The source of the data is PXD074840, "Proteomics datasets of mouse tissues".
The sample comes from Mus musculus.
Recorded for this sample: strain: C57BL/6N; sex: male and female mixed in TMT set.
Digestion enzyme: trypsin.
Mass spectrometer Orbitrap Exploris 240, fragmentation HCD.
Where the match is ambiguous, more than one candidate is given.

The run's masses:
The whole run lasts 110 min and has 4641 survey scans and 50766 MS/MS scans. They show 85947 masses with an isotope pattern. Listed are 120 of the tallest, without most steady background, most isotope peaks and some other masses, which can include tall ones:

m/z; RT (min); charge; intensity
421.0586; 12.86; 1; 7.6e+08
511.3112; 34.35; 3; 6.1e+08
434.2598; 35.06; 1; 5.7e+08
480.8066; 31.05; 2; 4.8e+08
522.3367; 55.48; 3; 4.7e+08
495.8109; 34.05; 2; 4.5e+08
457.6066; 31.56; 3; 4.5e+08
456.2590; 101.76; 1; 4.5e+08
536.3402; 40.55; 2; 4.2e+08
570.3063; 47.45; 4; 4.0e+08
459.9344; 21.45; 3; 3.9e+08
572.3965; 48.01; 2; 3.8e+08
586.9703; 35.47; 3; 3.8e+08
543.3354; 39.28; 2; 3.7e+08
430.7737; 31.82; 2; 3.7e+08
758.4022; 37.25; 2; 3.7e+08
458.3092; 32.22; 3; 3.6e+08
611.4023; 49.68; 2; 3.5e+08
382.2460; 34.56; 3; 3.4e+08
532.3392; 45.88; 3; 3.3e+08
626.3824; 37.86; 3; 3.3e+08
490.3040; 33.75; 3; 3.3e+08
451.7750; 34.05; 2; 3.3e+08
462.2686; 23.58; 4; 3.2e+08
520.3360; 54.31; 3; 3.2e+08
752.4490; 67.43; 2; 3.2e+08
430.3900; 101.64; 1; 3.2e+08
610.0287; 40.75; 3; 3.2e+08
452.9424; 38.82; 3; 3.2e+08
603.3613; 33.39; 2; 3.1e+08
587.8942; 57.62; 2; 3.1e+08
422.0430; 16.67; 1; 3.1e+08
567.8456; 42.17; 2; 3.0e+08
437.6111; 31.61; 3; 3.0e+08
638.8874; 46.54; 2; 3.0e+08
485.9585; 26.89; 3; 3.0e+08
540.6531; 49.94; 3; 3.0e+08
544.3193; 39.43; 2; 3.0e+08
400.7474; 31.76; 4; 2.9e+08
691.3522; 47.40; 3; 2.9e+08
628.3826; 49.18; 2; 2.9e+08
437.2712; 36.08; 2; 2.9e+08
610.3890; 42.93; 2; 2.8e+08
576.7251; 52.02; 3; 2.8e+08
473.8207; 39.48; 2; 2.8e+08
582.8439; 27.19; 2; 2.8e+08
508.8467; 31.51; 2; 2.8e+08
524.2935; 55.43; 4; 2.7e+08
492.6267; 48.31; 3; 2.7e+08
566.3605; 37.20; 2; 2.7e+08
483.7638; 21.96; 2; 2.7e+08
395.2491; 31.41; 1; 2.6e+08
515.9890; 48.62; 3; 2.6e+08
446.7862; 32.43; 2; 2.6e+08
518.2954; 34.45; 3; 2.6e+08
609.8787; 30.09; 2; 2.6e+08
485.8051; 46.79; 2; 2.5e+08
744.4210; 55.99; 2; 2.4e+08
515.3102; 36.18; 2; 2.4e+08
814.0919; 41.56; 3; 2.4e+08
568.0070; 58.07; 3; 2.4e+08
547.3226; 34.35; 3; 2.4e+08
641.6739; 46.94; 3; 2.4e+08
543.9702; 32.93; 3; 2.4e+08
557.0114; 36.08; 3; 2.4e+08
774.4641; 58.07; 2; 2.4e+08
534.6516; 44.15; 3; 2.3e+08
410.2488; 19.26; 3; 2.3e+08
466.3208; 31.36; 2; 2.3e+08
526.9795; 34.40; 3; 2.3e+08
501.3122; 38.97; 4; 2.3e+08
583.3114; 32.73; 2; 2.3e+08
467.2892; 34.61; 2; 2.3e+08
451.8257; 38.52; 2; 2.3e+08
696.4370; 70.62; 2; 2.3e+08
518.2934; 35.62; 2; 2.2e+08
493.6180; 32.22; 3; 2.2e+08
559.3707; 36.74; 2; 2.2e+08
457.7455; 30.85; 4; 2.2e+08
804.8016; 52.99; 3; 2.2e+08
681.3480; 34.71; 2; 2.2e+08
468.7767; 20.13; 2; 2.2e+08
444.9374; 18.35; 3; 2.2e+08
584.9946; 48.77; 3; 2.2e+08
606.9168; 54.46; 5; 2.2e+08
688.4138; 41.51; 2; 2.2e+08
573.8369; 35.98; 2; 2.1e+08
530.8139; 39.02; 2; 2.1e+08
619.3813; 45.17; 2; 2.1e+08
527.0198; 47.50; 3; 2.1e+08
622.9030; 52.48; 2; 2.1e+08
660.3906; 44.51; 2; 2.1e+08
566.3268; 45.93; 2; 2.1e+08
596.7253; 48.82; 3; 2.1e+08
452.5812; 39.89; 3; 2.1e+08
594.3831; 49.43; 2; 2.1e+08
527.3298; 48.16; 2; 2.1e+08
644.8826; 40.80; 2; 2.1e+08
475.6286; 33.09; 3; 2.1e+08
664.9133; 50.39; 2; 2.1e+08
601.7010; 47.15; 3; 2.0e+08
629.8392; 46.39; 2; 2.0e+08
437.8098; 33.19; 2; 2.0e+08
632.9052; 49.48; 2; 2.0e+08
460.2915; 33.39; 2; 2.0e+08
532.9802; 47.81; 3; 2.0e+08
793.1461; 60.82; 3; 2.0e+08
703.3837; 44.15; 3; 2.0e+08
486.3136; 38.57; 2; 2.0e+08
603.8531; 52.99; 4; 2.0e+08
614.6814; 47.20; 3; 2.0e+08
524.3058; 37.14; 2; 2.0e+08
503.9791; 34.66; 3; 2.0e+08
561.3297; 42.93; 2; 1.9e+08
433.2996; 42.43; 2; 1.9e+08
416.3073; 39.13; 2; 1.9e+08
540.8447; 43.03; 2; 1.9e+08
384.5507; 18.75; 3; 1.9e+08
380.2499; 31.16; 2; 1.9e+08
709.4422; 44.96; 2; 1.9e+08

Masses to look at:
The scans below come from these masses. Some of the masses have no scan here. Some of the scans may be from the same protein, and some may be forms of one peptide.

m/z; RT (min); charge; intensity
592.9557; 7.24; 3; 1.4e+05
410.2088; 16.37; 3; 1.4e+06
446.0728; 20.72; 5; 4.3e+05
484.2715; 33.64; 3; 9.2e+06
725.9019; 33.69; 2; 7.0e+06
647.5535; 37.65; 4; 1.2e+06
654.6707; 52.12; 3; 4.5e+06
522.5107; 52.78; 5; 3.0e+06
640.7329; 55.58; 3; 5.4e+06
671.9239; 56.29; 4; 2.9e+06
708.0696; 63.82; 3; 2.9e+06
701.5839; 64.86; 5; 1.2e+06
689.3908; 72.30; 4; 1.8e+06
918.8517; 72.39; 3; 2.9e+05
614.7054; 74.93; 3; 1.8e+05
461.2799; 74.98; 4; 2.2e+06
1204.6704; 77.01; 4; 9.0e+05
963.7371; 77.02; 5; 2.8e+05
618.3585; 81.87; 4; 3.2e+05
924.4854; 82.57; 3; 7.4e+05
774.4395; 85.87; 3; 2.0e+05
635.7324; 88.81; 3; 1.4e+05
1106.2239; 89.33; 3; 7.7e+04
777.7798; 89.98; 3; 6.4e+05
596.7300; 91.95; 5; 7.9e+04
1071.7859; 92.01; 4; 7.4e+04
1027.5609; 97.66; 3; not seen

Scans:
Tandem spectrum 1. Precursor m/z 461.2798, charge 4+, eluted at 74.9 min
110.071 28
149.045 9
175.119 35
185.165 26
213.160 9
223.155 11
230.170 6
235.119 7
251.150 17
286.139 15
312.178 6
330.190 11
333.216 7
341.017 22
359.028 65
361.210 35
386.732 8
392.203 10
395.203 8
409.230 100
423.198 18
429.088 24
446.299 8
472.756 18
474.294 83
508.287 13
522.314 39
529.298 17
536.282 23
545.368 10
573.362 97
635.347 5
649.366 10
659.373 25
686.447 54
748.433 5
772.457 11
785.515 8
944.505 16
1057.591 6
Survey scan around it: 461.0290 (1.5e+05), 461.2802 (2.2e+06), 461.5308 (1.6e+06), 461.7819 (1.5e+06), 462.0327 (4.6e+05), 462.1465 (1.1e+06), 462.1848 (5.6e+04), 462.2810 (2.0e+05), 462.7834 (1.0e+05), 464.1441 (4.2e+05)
Proposed peptide: (+229.16)-MLVLVLGDLHIPHR (prob. 0.99)
Source protein: Vacuolar protein sorting-associated protein 29 (Vps29, Q9QZ88)
What each peak is: 409.230: y3, 573.362: b3, 474.294: b2, 686.447: b4, 522.314: y4, 175.119: y1, 361.210: b1, 110.071: H immonium, 185.165: int LV-CO, 659.373: y5, 423.198: int GDLH, 472.756: y8++, 529.298: y9++, 251.150: int LH, 944.505: y8, 286.139: int LGD, 223.155: int LH-CO, 330.190: y5++, 772.457: y6, 392.203: y3-NH3, 545.368: a3, 213.160: int LV, 386.732: y6++, 785.515: b5, 446.299: a2, 235.119: int PH, 333.216: a1, 1057.591: y9, 230.170: intact tag, 312.178: y2

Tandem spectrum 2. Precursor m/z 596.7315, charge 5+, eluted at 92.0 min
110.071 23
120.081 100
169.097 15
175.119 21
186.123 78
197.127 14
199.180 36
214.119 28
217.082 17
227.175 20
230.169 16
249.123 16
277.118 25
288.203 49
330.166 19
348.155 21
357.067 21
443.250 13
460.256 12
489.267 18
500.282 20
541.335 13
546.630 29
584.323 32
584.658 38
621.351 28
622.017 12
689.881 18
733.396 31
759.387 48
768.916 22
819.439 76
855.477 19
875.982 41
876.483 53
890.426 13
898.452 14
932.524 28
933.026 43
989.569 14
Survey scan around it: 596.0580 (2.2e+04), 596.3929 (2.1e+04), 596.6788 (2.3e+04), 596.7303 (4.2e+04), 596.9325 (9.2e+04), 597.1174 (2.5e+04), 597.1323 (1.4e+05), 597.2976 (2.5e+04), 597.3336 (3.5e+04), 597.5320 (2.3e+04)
Proposed peptide: NVFEALSELIILTASHC(+57.02)LHGK(+229.16)EIR (prob. 0.99)
Source protein: Lanosterol 14-alpha demethylase (Cyp51a1, Q8K0C4)
What each peak is: 120.081: F immonium, 186.123: a2, 819.439: y12++, 876.483: y13++ M+1, 288.203: y2, 933.026: y14++ M+1, 875.982: y13++, 584.658: y13+++ M+1, 199.180: int LI-CO, 584.323: y13+++, 733.396: y10++, 546.630: y12+++, 621.351: y8++, 932.524: y14++, 214.119: b2, 277.118: int FE, 110.071: H immonium, 768.916: y11++, 175.119: y1, 348.155: int FEA, 227.175: int LI, 330.166: int LSE, 489.267: y10+++, 689.881: y9++, 217.082: int SE, 249.123: int FE-CO, 230.169: intact tag, 541.335: y7++, 890.426: b8, 443.250: int LSEL, 622.017: y14+++, 460.256: y9+++

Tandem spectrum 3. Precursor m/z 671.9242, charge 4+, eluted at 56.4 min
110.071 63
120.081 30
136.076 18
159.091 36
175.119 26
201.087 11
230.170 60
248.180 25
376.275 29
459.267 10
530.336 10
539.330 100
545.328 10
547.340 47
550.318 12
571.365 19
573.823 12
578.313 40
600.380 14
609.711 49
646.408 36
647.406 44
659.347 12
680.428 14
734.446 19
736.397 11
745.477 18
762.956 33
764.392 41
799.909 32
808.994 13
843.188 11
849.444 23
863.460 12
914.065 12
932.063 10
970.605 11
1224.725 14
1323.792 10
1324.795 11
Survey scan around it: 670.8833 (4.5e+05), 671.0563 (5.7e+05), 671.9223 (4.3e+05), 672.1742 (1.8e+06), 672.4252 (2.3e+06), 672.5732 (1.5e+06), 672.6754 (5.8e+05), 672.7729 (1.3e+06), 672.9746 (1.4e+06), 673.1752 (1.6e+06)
Proposed peptide: (+229.16)-VK(+229.16)SEEDK(+229.16)IPLLVVGNK(+229.16) (prob. 0.90)
Source protein: Ras-related protein Ral-B (Ralb, Q9JIW9)
What each peak is: 230.170: intact tag, 609.711: b10+++, 547.340: y3, 647.406: b11+++, 646.408: y4, 376.275: y1, 745.477: y5, 680.428: b12+++, 808.994: b8++, 573.823: b6++, 914.065: b10++, 970.605: b11++

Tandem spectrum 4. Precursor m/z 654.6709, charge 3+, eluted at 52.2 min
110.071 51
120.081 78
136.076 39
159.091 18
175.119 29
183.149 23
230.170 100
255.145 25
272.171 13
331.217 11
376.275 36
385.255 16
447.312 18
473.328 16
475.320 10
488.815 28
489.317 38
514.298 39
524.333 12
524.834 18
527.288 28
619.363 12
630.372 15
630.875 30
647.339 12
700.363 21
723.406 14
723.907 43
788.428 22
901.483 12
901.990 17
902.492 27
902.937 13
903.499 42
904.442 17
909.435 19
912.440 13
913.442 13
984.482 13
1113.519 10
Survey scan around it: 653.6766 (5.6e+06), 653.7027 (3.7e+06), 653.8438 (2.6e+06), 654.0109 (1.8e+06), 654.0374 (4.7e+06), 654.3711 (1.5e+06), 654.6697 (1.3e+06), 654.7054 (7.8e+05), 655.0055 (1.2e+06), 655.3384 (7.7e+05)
Proposed peptide: (+229.16)-MAGSAFDFENMK(+229.16)R (prob. 0.90)
Source protein: Rab GDP dissociation inhibitor alpha (Gdi1, P50396)
What each peak is: 230.170: intact tag, 120.081: F immonium, 175.119: y1, 527.288: y6++, 909.435: b7, 647.339: b5
Probably co-isolated: (+229.16)-FK(+229.16)LEAPDADELPR, charge 3, m/z 653.70; its peaks: 272.171: y2, 385.255: y3, 514.298: y4, 700.363: y6, 912.440: y8

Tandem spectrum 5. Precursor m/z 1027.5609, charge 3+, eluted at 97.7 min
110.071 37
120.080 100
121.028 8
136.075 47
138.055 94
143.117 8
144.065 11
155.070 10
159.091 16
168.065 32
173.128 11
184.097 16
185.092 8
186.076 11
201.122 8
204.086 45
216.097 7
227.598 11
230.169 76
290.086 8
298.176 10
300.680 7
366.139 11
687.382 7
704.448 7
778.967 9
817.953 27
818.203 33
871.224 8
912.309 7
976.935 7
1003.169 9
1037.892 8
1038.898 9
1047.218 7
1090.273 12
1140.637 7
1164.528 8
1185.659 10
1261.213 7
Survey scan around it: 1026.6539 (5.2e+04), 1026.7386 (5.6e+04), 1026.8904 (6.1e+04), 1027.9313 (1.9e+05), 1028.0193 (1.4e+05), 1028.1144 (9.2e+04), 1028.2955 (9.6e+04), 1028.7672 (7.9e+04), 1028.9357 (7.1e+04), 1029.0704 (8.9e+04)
Proposed peptide: unassigned

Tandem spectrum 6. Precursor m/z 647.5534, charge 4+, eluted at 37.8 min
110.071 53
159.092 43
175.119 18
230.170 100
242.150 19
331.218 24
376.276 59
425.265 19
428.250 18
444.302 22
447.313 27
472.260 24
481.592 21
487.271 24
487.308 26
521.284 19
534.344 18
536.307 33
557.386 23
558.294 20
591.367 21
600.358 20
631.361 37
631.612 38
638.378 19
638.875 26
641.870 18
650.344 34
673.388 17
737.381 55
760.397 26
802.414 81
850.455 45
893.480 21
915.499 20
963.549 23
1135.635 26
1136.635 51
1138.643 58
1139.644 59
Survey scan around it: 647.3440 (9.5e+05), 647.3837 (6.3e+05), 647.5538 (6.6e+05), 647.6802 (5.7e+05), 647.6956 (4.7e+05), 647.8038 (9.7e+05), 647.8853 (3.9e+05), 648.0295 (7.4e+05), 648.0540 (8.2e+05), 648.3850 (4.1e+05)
Proposed peptide: (+229.16)-EGYAWAEDK(+229.16)EHC(+57.02)EEYGR (prob. 0.60)
Source protein: RNA-splicing ligase RtcB homolog (Rtcb, Q99LF4), if the peptide is right
What each peak is: 230.170: intact tag, 110.071: H immonium, 159.092: W immonium, 650.344: b4, 331.218: a1, 175.119: y1

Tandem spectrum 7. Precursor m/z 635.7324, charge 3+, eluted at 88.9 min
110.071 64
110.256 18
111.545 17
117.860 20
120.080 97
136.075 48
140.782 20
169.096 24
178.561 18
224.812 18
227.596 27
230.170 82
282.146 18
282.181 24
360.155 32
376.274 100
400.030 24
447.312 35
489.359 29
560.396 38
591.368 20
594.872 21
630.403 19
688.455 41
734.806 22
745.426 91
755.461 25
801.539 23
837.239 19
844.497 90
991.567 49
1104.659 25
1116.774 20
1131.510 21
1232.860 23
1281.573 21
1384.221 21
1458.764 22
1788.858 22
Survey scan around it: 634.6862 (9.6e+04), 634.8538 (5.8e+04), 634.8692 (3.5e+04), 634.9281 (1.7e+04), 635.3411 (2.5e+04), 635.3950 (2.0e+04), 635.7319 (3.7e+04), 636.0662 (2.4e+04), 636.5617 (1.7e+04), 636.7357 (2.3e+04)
Proposed peptide: (+229.16)-LSSLDVFIIGAIAK(+229.16) (prob. 0.99)
Source protein: Peroxisomal membrane protein PMP34 (Slc25a17, O70579)
What each peak is: 376.274: y1, 120.080: F immonium, 745.426: b5, 844.497: b6, 230.170: intact tag, 991.567: b7, 688.455: y5, 560.396: y3, 447.312: y2, 1104.659: b8, 801.539: y6, 630.403: b4

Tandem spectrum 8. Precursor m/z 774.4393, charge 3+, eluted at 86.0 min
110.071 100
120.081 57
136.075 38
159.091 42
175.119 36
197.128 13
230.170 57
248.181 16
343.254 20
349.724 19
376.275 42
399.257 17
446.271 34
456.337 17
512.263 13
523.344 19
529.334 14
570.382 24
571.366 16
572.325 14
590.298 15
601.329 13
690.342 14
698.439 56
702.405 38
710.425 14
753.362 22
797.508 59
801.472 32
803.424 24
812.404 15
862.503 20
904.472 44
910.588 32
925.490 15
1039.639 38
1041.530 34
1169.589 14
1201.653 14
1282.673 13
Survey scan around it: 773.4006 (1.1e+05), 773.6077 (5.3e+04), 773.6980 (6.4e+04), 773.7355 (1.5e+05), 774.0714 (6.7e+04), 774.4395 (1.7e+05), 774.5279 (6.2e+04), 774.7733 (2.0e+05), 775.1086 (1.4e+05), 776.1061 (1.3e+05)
Proposed peptide: (+229.16)-LINQVLELQHTLEDLSAR (prob. 0.99)
Source protein: Short coiled-coil protein (Scoc, Q78YZ6)
What each peak is: 110.071: H immonium, 797.508: b5, 230.170: intact tag, 698.439: b4, 904.472: y8, 1039.639: b7, 175.119: y1, 446.271: y4, 1041.530: y9, 910.588: b6, 803.424: y7, 570.382: b3, 343.254: b1, 456.337: b2, 1169.589: y10, 690.342: y6, 1282.673: y11, 512.263: y9-H2O++

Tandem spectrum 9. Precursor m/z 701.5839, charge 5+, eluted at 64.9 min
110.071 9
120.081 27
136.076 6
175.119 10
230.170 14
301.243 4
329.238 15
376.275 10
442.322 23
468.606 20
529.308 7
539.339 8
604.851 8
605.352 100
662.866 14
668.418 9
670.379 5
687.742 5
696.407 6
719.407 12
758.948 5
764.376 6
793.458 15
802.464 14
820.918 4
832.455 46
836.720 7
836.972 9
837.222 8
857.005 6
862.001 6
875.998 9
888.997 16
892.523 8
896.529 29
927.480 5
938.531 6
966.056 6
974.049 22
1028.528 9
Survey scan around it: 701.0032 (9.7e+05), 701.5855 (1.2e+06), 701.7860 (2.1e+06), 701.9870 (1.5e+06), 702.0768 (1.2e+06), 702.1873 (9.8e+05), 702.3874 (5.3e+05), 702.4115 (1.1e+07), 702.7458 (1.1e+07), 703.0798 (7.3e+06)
Proposed peptide: (+229.16)-RK(+229.16)PVEGYDISFLITNFHTEQMYK(+229.16) (prob. 0.99)
Source protein: Actin-related protein 2/3 complex subunit 4 (Arpc4, P59999)
What each peak is: 120.081: F immonium, 468.606: b8+++, 793.458: b10-H2O++, 802.464: b10++, 230.170: intact tag, 376.275: y1, 110.071: H immonium, 875.998: b11++, 1028.528: y6, 539.339: y2, 136.076: Y immonium, 764.376: y10++, 927.480: y5, 758.948: b9++, 670.379: y3, 820.918: y11++

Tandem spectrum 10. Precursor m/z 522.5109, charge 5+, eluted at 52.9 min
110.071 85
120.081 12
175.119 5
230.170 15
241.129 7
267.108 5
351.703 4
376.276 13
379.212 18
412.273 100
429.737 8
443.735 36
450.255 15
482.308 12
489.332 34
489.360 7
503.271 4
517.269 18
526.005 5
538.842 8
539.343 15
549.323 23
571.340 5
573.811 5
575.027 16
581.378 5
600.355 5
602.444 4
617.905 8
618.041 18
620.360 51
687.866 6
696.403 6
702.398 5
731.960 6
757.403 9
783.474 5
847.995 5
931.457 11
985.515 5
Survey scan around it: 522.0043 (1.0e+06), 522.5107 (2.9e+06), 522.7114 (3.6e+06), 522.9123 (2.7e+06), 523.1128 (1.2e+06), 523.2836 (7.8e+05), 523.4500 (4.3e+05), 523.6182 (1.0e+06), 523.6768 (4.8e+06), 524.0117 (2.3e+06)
Proposed peptide: (+229.16)-GYVAHEFILDTRPFK(+229.16)K(+229.16) (prob. 0.99)
Source protein: Glycine dehydrogenase (decarboxylating), mitochondrial (Gldc, Q91W43)
What each peak is: 412.273: y6+++, 110.071: H immonium, 620.360: b4, 443.735: b6++, 489.332: y4++, 549.323: b3, 379.212: b5++, 517.269: b7++, 618.041: y11+++, 575.027: y10+++, 450.255: b2, 230.170: intact tag, 376.276: y1, 120.081: F immonium, 617.905: y6++, 687.866: b10++, 731.960: y8++, 526.005: y9+++, 573.811: b8++, 267.108: int HE

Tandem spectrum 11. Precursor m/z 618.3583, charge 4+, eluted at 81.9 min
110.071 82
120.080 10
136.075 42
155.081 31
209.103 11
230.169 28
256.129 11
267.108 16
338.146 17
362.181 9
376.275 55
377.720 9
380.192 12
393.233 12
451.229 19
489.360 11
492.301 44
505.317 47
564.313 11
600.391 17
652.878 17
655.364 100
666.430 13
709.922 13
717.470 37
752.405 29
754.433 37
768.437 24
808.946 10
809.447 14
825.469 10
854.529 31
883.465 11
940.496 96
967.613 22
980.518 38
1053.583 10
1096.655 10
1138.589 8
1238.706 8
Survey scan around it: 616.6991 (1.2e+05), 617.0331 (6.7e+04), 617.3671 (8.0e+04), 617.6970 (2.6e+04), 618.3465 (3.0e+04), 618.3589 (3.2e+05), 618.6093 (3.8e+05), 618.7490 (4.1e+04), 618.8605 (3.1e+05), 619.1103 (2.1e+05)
Proposed peptide: (+229.16)-YVYVADILAHEIHVLEK(+229.16) (prob. 0.99)
Source protein: Serum paraoxonase/arylesterase 2 (Pon2, Q62086)
What each peak is: 655.364: b3, 940.496: b6, 110.071: H immonium, 376.275: y1, 505.317: y2, 492.301: b2, 136.075: Y immonium, 754.433: b4, 717.470: y4, 854.529: y5, 752.405: b11++, 230.169: intact tag, 967.613: y6, 451.229: int LAHE, 600.391: y3-H2O, 652.878: y9++, 338.146: int AHE, 267.108: int HE, 809.447: b12++ M+1, 380.192: int HEI, 393.233: b1, 209.103: int AH, 1096.655: y7, 808.946: b12++, 1053.583: b7, 825.469: b5, 362.181: int HEI-H2O

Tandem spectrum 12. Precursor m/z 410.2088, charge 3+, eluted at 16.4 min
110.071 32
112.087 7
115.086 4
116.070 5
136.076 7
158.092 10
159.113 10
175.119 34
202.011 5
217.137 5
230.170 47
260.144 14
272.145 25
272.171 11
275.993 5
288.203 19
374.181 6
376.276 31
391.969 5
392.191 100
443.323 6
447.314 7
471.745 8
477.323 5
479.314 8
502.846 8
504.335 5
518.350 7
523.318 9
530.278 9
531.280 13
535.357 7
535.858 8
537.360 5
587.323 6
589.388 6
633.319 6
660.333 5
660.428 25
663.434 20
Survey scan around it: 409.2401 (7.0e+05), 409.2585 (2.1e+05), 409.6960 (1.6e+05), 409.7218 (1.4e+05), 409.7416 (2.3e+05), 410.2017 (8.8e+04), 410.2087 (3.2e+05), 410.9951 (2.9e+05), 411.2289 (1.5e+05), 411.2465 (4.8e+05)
Proposed peptide: (+229.16)-LEDSENHR (prob. 0.90)
Source protein: Rho guanine nucleotide exchange factor 7 (Arhgef7, Q9ES28)
What each peak is: 230.170: intact tag, 175.119: y1, 110.071: H immonium, 158.092: y1-NH3, 112.087: R-NH3 immonium, 587.323: b3

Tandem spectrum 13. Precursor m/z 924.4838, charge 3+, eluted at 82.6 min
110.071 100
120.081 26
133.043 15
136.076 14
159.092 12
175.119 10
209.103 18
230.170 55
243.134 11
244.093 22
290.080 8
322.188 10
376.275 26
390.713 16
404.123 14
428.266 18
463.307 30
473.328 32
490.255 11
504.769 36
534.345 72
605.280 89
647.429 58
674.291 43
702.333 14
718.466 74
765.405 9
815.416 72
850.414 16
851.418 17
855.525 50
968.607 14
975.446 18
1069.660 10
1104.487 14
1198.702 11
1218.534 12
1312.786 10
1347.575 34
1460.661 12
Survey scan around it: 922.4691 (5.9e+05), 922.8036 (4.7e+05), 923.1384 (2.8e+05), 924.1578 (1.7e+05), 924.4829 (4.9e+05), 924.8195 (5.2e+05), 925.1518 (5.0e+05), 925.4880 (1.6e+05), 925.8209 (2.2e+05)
Proposed peptide: (+229.16)-MEDPIC(+57.02)ENEILETLHAIASK(+229.16) (prob. 0.99)
Source protein: Glycine dehydrogenase (decarboxylating), mitochondrial (Gldc, Q91W43)
What each peak is: 110.071: H immonium, 605.280: b3, 718.466: y5, 815.416: b5, 534.345: y3, 647.429: y4, 230.170: intact tag, 855.525: y6, 1347.575: b9, 463.307: y2, 376.275: y1, 244.093: int EN, 209.103: int HA, 975.446: b6, 428.266: y6++, 133.043: C(cam) immonium, 1104.487: b7, 702.333: b4, 968.607: y7, 404.123: int C(+57.02)EN, 1460.661: b10, 1218.534: b8, 490.255: b2, 1198.702: y9, 243.134: int EI, 1069.660: y8, 322.188: int LHA, 290.080: int C(+57.02)E

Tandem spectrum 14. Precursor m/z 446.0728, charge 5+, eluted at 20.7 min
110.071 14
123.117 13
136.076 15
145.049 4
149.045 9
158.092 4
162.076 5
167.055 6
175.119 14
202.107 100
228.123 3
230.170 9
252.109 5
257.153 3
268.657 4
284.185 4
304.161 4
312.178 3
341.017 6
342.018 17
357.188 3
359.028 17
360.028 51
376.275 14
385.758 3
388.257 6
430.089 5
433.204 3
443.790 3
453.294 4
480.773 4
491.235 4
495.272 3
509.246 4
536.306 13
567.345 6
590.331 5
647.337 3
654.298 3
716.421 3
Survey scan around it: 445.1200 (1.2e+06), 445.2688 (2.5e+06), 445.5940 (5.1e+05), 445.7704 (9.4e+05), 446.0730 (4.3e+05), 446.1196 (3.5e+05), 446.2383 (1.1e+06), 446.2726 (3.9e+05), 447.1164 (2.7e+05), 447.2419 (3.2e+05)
Proposed peptide: (+229.16)-TK(+229.16)PAPGSSHDK(+229.16)GK(+229.16) (prob. 0.60)
Source protein: Solute carrier family 13 member 1 (Slc13a1, Q9JHI4), if the peptide is right
What each peak is: 110.071: H immonium, 376.275: y1, 230.170: intact tag, 453.294: y4++

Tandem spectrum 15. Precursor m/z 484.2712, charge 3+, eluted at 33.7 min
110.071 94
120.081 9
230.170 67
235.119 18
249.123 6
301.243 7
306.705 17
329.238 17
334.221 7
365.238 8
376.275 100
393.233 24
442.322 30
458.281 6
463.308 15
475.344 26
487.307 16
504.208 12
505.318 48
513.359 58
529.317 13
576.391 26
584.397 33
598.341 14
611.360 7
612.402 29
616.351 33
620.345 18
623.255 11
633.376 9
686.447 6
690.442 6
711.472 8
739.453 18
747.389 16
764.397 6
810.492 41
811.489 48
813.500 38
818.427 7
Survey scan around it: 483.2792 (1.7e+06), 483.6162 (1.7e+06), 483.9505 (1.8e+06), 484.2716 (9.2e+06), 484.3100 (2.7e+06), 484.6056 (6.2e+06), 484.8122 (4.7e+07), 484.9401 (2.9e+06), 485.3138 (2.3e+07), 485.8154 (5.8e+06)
Proposed peptide: (+229.16)-EVASMAQEK(+229.16) (prob. 0.98)
Source protein: 2-oxoisovalerate dehydrogenase subunit beta, mitochondrial (Bckdhb, Q6P3A8)
What each peak is: 376.275: y1, 230.170: intact tag, 505.318: y2, 616.351: b4, 747.389: b5, 487.307: y2-H2O, 598.341: b4-H2O, 529.317: b3, 633.376: y3, 818.427: b6, 458.281: b2
Probably co-isolated: (+229.16)-VIAATGSDEK(+229.16), charge 3, m/z 483.62; its peaks: 442.322: b2, 513.359: b3, 584.397: b4, 620.345: y3, 764.397: y5

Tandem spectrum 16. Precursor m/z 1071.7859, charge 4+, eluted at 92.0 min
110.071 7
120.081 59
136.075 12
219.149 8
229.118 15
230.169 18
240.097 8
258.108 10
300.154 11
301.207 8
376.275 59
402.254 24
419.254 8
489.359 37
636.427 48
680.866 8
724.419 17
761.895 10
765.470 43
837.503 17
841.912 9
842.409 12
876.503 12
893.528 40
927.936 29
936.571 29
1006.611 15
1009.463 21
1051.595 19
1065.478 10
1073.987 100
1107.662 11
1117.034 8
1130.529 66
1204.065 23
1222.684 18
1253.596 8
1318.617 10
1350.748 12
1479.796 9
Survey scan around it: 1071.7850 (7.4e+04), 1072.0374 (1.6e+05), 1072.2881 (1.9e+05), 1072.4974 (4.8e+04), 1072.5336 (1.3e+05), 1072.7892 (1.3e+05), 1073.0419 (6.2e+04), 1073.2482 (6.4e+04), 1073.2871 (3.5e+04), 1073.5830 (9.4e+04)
Proposed peptide: (+229.16)-ATPPQIVN(+0.98)GNHYC(+57.02)GDYELFVEAVEQDTLQEFLK(+229.16) (prob. 0.98)
Source protein: SH3 domain-binding glutamic acid-rich-like protein 3 (Sh3bgrl3, Q91VW3)
What each peak is: 1073.987: b17++, 1130.529: b18++, 120.081: F immonium, 376.275: y1, 636.427: y3, 765.470: y4, 893.528: y5, 489.359: y2, 927.936: b15++, 936.571: b7, 402.254: b2, 1204.065: b19++, 1009.463: b16++, 1051.595: b8, 230.169: intact tag, 724.419: b5, 837.503: b6, 1006.611: y6, 229.118: int VE, 136.075: Y immonium, 1350.748: y9, 876.503: y5-NH3, 842.409: b13++ M+1, 1107.662: y7, 300.154: int VEA, 1065.478: b17-NH3++, 761.895: b12++, 258.108: int EQ, 1479.796: y10, 841.912: b13++, 301.207: b1, 1253.596: b20++, 240.097: int EQ-H2O, 110.071: H immonium

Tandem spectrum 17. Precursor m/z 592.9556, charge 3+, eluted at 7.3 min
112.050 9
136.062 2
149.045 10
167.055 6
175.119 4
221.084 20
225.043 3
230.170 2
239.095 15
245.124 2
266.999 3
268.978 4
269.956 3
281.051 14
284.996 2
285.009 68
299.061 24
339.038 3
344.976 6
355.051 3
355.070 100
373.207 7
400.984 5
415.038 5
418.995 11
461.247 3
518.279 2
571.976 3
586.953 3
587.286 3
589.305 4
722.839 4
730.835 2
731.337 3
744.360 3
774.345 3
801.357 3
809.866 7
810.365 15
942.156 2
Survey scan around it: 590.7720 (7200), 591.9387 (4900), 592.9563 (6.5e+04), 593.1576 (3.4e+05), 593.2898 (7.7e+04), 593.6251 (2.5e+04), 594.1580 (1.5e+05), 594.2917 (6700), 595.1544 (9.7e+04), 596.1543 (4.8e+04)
Proposed peptide: (+229.16)-SSGGGGGGGGGDRGAAGASR (prob. 0.90)
Source protein: Glycine dehydrogenase (decarboxylating), mitochondrial (Gldc, Q91W43)
What each peak is: 373.207: y8++, 175.119: y1, 589.305: y7, 722.839: b17++, 587.286: p-NH3+++, 731.337: y19++ M+1, 586.953: p-H2O+++, 518.279: b4, 230.170: intact tag, 730.835: y19++, 245.124: y2-NH3

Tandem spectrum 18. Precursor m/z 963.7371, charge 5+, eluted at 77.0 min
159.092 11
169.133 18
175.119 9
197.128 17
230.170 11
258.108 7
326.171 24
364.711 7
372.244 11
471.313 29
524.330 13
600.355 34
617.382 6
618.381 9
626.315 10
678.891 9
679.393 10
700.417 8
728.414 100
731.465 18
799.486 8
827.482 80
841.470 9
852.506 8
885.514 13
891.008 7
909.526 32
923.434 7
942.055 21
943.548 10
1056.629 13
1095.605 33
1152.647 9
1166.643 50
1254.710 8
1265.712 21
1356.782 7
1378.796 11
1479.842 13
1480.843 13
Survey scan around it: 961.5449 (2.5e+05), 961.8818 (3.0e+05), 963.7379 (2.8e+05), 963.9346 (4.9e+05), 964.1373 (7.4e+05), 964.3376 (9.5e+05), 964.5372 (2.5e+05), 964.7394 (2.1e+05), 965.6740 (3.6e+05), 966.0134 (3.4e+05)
Proposed peptide: (+229.16)-AAVEQVPVEPYK(+229.16)IPLSQAEVIQEGSDVTLVAWGTQVHVIR (prob. 0.90)
Source protein: 2-oxoisovalerate dehydrogenase subunit beta, mitochondrial (Bckdhb, Q6P3A8)
What each peak is: 728.414: b5, 827.482: b6, 1166.643: y10, 600.355: b4, 1095.605: y9, 909.526: y8, 471.313: b3, 326.171: int PVE, 942.055: b13++, 1265.712: y11, 731.465: int PYK(+229.16)I, 169.133: int VP-CO, 197.128: int VP, 885.514: b12++, 1479.842: y13, 1480.843: y13 M+1, 524.330: y4, 372.244: b2, 159.092: W immonium, 230.170: intact tag, 1378.796: y12, 943.548: int PVEPYK(+229.16), 626.315: int PLSQAE, 175.119: y1, 618.381: int PYK(+229.16), 1152.647: b9, 852.506: y7, 700.417: a5, 1254.710: b19++, 799.486: a6, 258.108: int EQ

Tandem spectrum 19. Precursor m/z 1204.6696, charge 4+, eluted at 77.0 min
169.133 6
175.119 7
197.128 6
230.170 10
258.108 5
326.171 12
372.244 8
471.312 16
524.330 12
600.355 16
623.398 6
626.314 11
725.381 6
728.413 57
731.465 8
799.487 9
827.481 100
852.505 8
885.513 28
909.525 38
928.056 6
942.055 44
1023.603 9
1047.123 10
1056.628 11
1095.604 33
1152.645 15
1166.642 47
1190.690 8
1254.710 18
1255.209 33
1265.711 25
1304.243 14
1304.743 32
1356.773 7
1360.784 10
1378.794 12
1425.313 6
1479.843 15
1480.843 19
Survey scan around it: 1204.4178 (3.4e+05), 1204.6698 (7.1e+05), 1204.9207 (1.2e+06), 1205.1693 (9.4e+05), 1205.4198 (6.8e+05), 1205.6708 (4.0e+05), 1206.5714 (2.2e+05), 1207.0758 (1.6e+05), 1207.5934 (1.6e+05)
Proposed peptide: (+229.16)-AAVEQVPVEPYK(+229.16)IPLSQAEVIQEGSDVTLVAWGTQVHVIR isolated at M+1 (prob. 0.98)
Source protein: 2-oxoisovalerate dehydrogenase subunit beta, mitochondrial (Bckdhb, Q6P3A8)
What each peak is: 827.481: b6, 728.413: b5, 1166.642: y10, 942.055: b13++, 909.525: y8, 1255.209: b19++ M+1, 1095.604: y9, 1304.743: b20++ M+1, 885.513: b12++, 1265.711: y11, 1480.843: y13 M+1, 1254.710: b19++, 471.312: b3, 600.355: b4, 1152.645: b9, 1479.843: y13, 1304.243: b20++, 326.171: int PVE, 524.330: y4, 1378.794: y12, 626.314: int PLSQAE, 1047.123: b15++, 1360.784: b21++, 230.170: intact tag, 1023.603: b8, 799.487: a6, 731.465: int PYK(+229.16)I, 372.244: b2, 852.505: y7, 175.119: y1, 169.133: int VP-CO, 197.128: int VP, 623.398: y5, 258.108: int EQ

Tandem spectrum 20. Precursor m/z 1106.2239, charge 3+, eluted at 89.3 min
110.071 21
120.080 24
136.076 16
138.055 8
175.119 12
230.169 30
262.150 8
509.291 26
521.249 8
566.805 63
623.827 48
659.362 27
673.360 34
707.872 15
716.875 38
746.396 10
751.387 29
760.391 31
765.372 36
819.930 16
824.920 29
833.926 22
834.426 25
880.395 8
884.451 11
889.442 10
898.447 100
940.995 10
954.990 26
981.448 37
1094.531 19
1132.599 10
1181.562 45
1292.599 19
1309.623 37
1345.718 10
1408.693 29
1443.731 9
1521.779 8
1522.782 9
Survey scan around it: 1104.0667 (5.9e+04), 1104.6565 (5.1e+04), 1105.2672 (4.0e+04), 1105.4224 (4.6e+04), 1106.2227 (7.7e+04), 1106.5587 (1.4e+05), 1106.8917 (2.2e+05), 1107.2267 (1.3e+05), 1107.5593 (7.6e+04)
Proposed peptide: (+229.16)-EK(+229.16)WDDNVSSFEIVQSITDMLC(+57.02)VSR (prob. 0.99)
Source protein: StAR-related lipid transfer protein 5 (Stard5, Q9EPQ7)
What each peak is: 898.447: b11++, 566.805: b5++, 623.827: b6++, 1181.562: y10, 716.875: b8++, 981.448: y8, 1309.623: y11, 765.372: y6, 673.360: b7++, 760.391: b9++, 230.169: intact tag, 824.920: b10-H2O++, 751.387: b9-H2O++, 1408.693: y12, 954.990: b12++, 509.291: b4++, 834.426: b10++ M+1, 120.080: F immonium, 833.926: b10++, 1094.531: y9, 1292.599: y11-NH3, 707.872: b8-H2O++, 175.119: y1, 889.442: b11-H2O++, 1345.718: b7, 1132.599: b5, 1522.782: y13 M+1, 880.395: y7, 521.249: y4, 1521.779: y13, 262.150: y2

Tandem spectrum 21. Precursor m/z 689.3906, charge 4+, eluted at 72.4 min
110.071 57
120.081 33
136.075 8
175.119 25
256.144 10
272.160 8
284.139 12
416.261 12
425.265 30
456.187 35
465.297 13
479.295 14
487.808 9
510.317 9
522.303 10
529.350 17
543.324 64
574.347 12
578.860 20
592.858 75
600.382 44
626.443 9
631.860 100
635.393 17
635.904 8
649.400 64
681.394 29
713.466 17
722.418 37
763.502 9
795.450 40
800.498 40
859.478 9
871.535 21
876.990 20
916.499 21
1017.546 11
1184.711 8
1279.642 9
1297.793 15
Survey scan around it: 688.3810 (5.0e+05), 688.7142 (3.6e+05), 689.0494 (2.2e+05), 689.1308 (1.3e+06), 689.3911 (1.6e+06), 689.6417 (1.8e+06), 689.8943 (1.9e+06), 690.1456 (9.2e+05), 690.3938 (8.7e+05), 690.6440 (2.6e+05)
Proposed peptide: (+229.16)-IGLIHGHQVIPWGDMASLALLQR (prob. 0.99)
Source protein: Vacuolar protein sorting-associated protein 29 (Vps29, Q9QZ88)
What each peak is: 592.858: b9++, 649.400: b10++, 543.324: b8++, 110.071: H immonium, 600.382: y5, 800.498: y7, 456.187: int PWGD, 175.119: y1, 871.535: y8, 876.990: b14++, 529.350: y4, 713.466: y6, 1297.793: b10, 479.295: b7++, 284.139: int PW, 416.261: y3, 256.144: int PW-CO, 763.502: b5, 626.443: b4, 1184.711: b9, 272.160: int ASL

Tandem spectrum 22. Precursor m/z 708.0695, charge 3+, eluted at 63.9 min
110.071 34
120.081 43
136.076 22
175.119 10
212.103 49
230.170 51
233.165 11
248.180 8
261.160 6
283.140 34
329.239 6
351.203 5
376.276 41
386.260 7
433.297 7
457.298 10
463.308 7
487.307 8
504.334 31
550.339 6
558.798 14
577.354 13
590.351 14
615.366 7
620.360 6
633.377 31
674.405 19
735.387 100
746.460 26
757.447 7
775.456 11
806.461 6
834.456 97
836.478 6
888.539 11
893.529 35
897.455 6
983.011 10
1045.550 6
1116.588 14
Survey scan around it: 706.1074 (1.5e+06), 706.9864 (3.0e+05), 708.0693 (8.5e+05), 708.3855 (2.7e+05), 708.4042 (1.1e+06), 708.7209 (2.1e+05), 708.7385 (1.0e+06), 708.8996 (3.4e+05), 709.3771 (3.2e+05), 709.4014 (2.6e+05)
Proposed peptide: (+229.16)-GVAYDVPNAIFLEQK(+229.16) (prob. 0.99)
Source protein: Lanosterol 14-alpha demethylase (Cyp51a1, Q8K0C4)
What each peak is: 735.387: b5, 834.456: b6, 230.170: intact tag, 212.103: int PN, 120.081: F immonium, 376.276: y1, 893.529: y5, 283.140: int PNA, 633.377: y3, 504.334: y2, 746.460: y4, 136.076: Y immonium, 1116.588: b9, 233.165: int IF-CO, 457.298: b3, 487.307: y2-NH3, 386.260: b2, 615.366: y3-H2O, 806.461: a6, 620.360: b4, 1045.550: b8, 261.160: int IF

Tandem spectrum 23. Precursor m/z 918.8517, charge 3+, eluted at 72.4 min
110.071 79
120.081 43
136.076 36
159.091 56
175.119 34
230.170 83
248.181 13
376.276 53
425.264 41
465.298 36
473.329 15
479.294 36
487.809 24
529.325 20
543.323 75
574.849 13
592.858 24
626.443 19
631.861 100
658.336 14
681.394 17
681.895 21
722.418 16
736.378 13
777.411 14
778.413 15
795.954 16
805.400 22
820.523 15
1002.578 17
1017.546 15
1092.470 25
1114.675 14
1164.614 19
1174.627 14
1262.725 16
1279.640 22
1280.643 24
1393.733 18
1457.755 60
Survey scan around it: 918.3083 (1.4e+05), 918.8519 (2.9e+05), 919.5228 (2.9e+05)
The same neutral mass as scan 21, in a different charge state and at about the same time. Recurring here: scan 21's b4, b7++, b8++, b9++ and y1.
Proposed peptide: (+229.16)-IGLIHGHQVIPWGDMASLALLQR (prob. 0.90)
Source protein: Vacuolar protein sorting-associated protein 29 (Vps29, Q9QZ88)
What each peak is: 230.170: intact tag, 110.071: H immonium, 543.323: b8++, 1457.755: y13, 159.091: W immonium, 479.294: b7++, 175.119: y1, 592.858: b9++, 626.443: b4, 1002.578: y9, 820.523: b6, 777.411: y14-NH3++, 1174.627: y11

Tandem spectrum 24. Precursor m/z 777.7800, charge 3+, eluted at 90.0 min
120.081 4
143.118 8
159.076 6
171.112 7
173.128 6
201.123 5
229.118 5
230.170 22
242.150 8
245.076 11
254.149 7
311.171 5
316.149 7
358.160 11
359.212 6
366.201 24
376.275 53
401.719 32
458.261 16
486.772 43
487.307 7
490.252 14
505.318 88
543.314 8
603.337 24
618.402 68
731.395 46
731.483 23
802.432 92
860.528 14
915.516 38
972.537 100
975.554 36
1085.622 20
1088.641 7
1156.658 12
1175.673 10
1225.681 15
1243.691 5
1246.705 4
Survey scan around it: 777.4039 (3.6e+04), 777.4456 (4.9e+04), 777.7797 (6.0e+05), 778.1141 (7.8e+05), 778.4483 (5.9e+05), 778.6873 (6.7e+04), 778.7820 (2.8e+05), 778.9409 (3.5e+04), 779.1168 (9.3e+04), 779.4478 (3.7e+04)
Proposed peptide: (+229.16)-EMLQALGLASIDELIEK(+229.16) (prob. 0.99)
Source protein: Glycine dehydrogenase (decarboxylating), mitochondrial (Gldc, Q91W43)
What each peak is: 972.537: b7, 802.432: b5, 505.318: y2, 618.402: y3, 376.275: y1, 731.395: b4, 915.516: b6, 975.554: y6, 603.337: b3, 731.483: y4, 230.170: intact tag, 1085.622: b8, 1225.681: b10-H2O, 860.528: y5, 490.252: b2, 1156.658: b9, 245.076: int DE, 358.160: int IDE, 1175.673: y8, 242.150: int LQ, 143.118: int LG-CO, 316.149: int SID, 171.112: int LG, 487.307: y2-H2O, 1088.641: y7, 359.212: b1, 159.076: int AS, 173.128: int SI-CO, 1243.691: b10, 201.123: int SI, 229.118: int ID, 1246.705: y9

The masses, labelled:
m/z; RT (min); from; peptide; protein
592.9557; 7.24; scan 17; (+229.16)-SSGGGGGGGGGDRGAAGASR; Gldc
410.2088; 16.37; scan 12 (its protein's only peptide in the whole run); (+229.16)-LEDSENHR; Arhgef7 (rests on one peptide)
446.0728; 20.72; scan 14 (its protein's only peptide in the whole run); (+229.16)-TK(+229.16)PAPGSSHDK(+229.16)GK(+229.16) (uncertain); Slc13a1, if the peptide is right (rests on one peptide)
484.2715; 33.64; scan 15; (+229.16)-EVASMAQEK(+229.16); Bckdhb
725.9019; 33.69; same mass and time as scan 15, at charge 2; (+229.16)-EVASMAQEK(+229.16); Bckdhb
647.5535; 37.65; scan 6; (+229.16)-EGYAWAEDK(+229.16)EHC(+57.02)EEYGR (uncertain); Rtcb, if the peptide is right
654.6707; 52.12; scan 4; (+229.16)-MAGSAFDFENMK(+229.16)R; Gdi1
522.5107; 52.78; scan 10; (+229.16)-GYVAHEFILDTRPFK(+229.16)K(+229.16); Gldc
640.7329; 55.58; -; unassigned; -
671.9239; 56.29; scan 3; (+229.16)-VK(+229.16)SEEDK(+229.16)IPLLVVGNK(+229.16); Ralb
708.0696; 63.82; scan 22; (+229.16)-GVAYDVPNAIFLEQK(+229.16); Cyp51a1
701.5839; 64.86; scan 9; (+229.16)-RK(+229.16)PVEGYDISFLITNFHTEQMYK(+229.16); Arpc4
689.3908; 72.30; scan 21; (+229.16)-IGLIHGHQVIPWGDMASLALLQR; Vps29
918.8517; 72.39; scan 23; (+229.16)-IGLIHGHQVIPWGDMASLALLQR; Vps29
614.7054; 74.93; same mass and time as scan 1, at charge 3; (+229.16)-MLVLVLGDLHIPHR; Vps29
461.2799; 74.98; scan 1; (+229.16)-MLVLVLGDLHIPHR; Vps29
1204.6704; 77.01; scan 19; (+229.16)-AAVEQVPVEPYK(+229.16)IPLSQAEVIQEGSDVTLVAWGTQVHVIR isolated at M+1; Bckdhb
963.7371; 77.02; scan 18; (+229.16)-AAVEQVPVEPYK(+229.16)IPLSQAEVIQEGSDVTLVAWGTQVHVIR; Bckdhb
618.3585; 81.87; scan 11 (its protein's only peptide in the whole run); (+229.16)-YVYVADILAHEIHVLEK(+229.16); Pon2 (rests on one peptide)
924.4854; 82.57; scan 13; (+229.16)-MEDPIC(+57.02)ENEILETLHAIASK(+229.16); Gldc
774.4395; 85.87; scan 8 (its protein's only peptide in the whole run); (+229.16)-LINQVLELQHTLEDLSAR; Scoc (rests on one peptide)
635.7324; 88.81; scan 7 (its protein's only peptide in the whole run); (+229.16)-LSSLDVFIIGAIAK(+229.16); Slc25a17 (rests on one peptide)
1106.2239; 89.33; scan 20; (+229.16)-EK(+229.16)WDDNVSSFEIVQSITDMLC(+57.02)VSR; Stard5
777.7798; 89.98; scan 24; (+229.16)-EMLQALGLASIDELIEK(+229.16); Gldc
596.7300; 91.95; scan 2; NVFEALSELIILTASHC(+57.02)LHGK(+229.16)EIR; Cyp51a1
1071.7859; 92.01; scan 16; (+229.16)-ATPPQIVN(+0.98)GNHYC(+57.02)GDYELFVEAVEQDTLQEFLK(+229.16); Sh3bgrl3
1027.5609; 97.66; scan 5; unassigned; -

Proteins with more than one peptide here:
- Scans 1, 21 and 23: 2 peptides of Vacuolar protein sorting-associated protein 29 (Vps29, Q9QZ88). These scans cover residues 1-14 and 82-104 of its 182 residues.
- Scans 2 and 22: 2 peptides of Lanosterol 14-alpha demethylase (Cyp51a1, Q8K0C4). These scans cover residues 142-156 and 193-216 of its 503 residues.
- Scans 10, 13, 17 and 24: 4 peptides of Glycine dehydrogenase (decarboxylating), mitochondrial (Gldc, Q91W43). These scans cover residues 37-56, 82-98, 112-131 and 862-877 of its 1025 residues.
- Scans 15, 18 and 19: 2 peptides of 2-oxoisovalerate dehydrogenase subunit beta, mitochondrial (Bckdhb, Q6P3A8). These scans cover residues 244-292 of its 390 residues.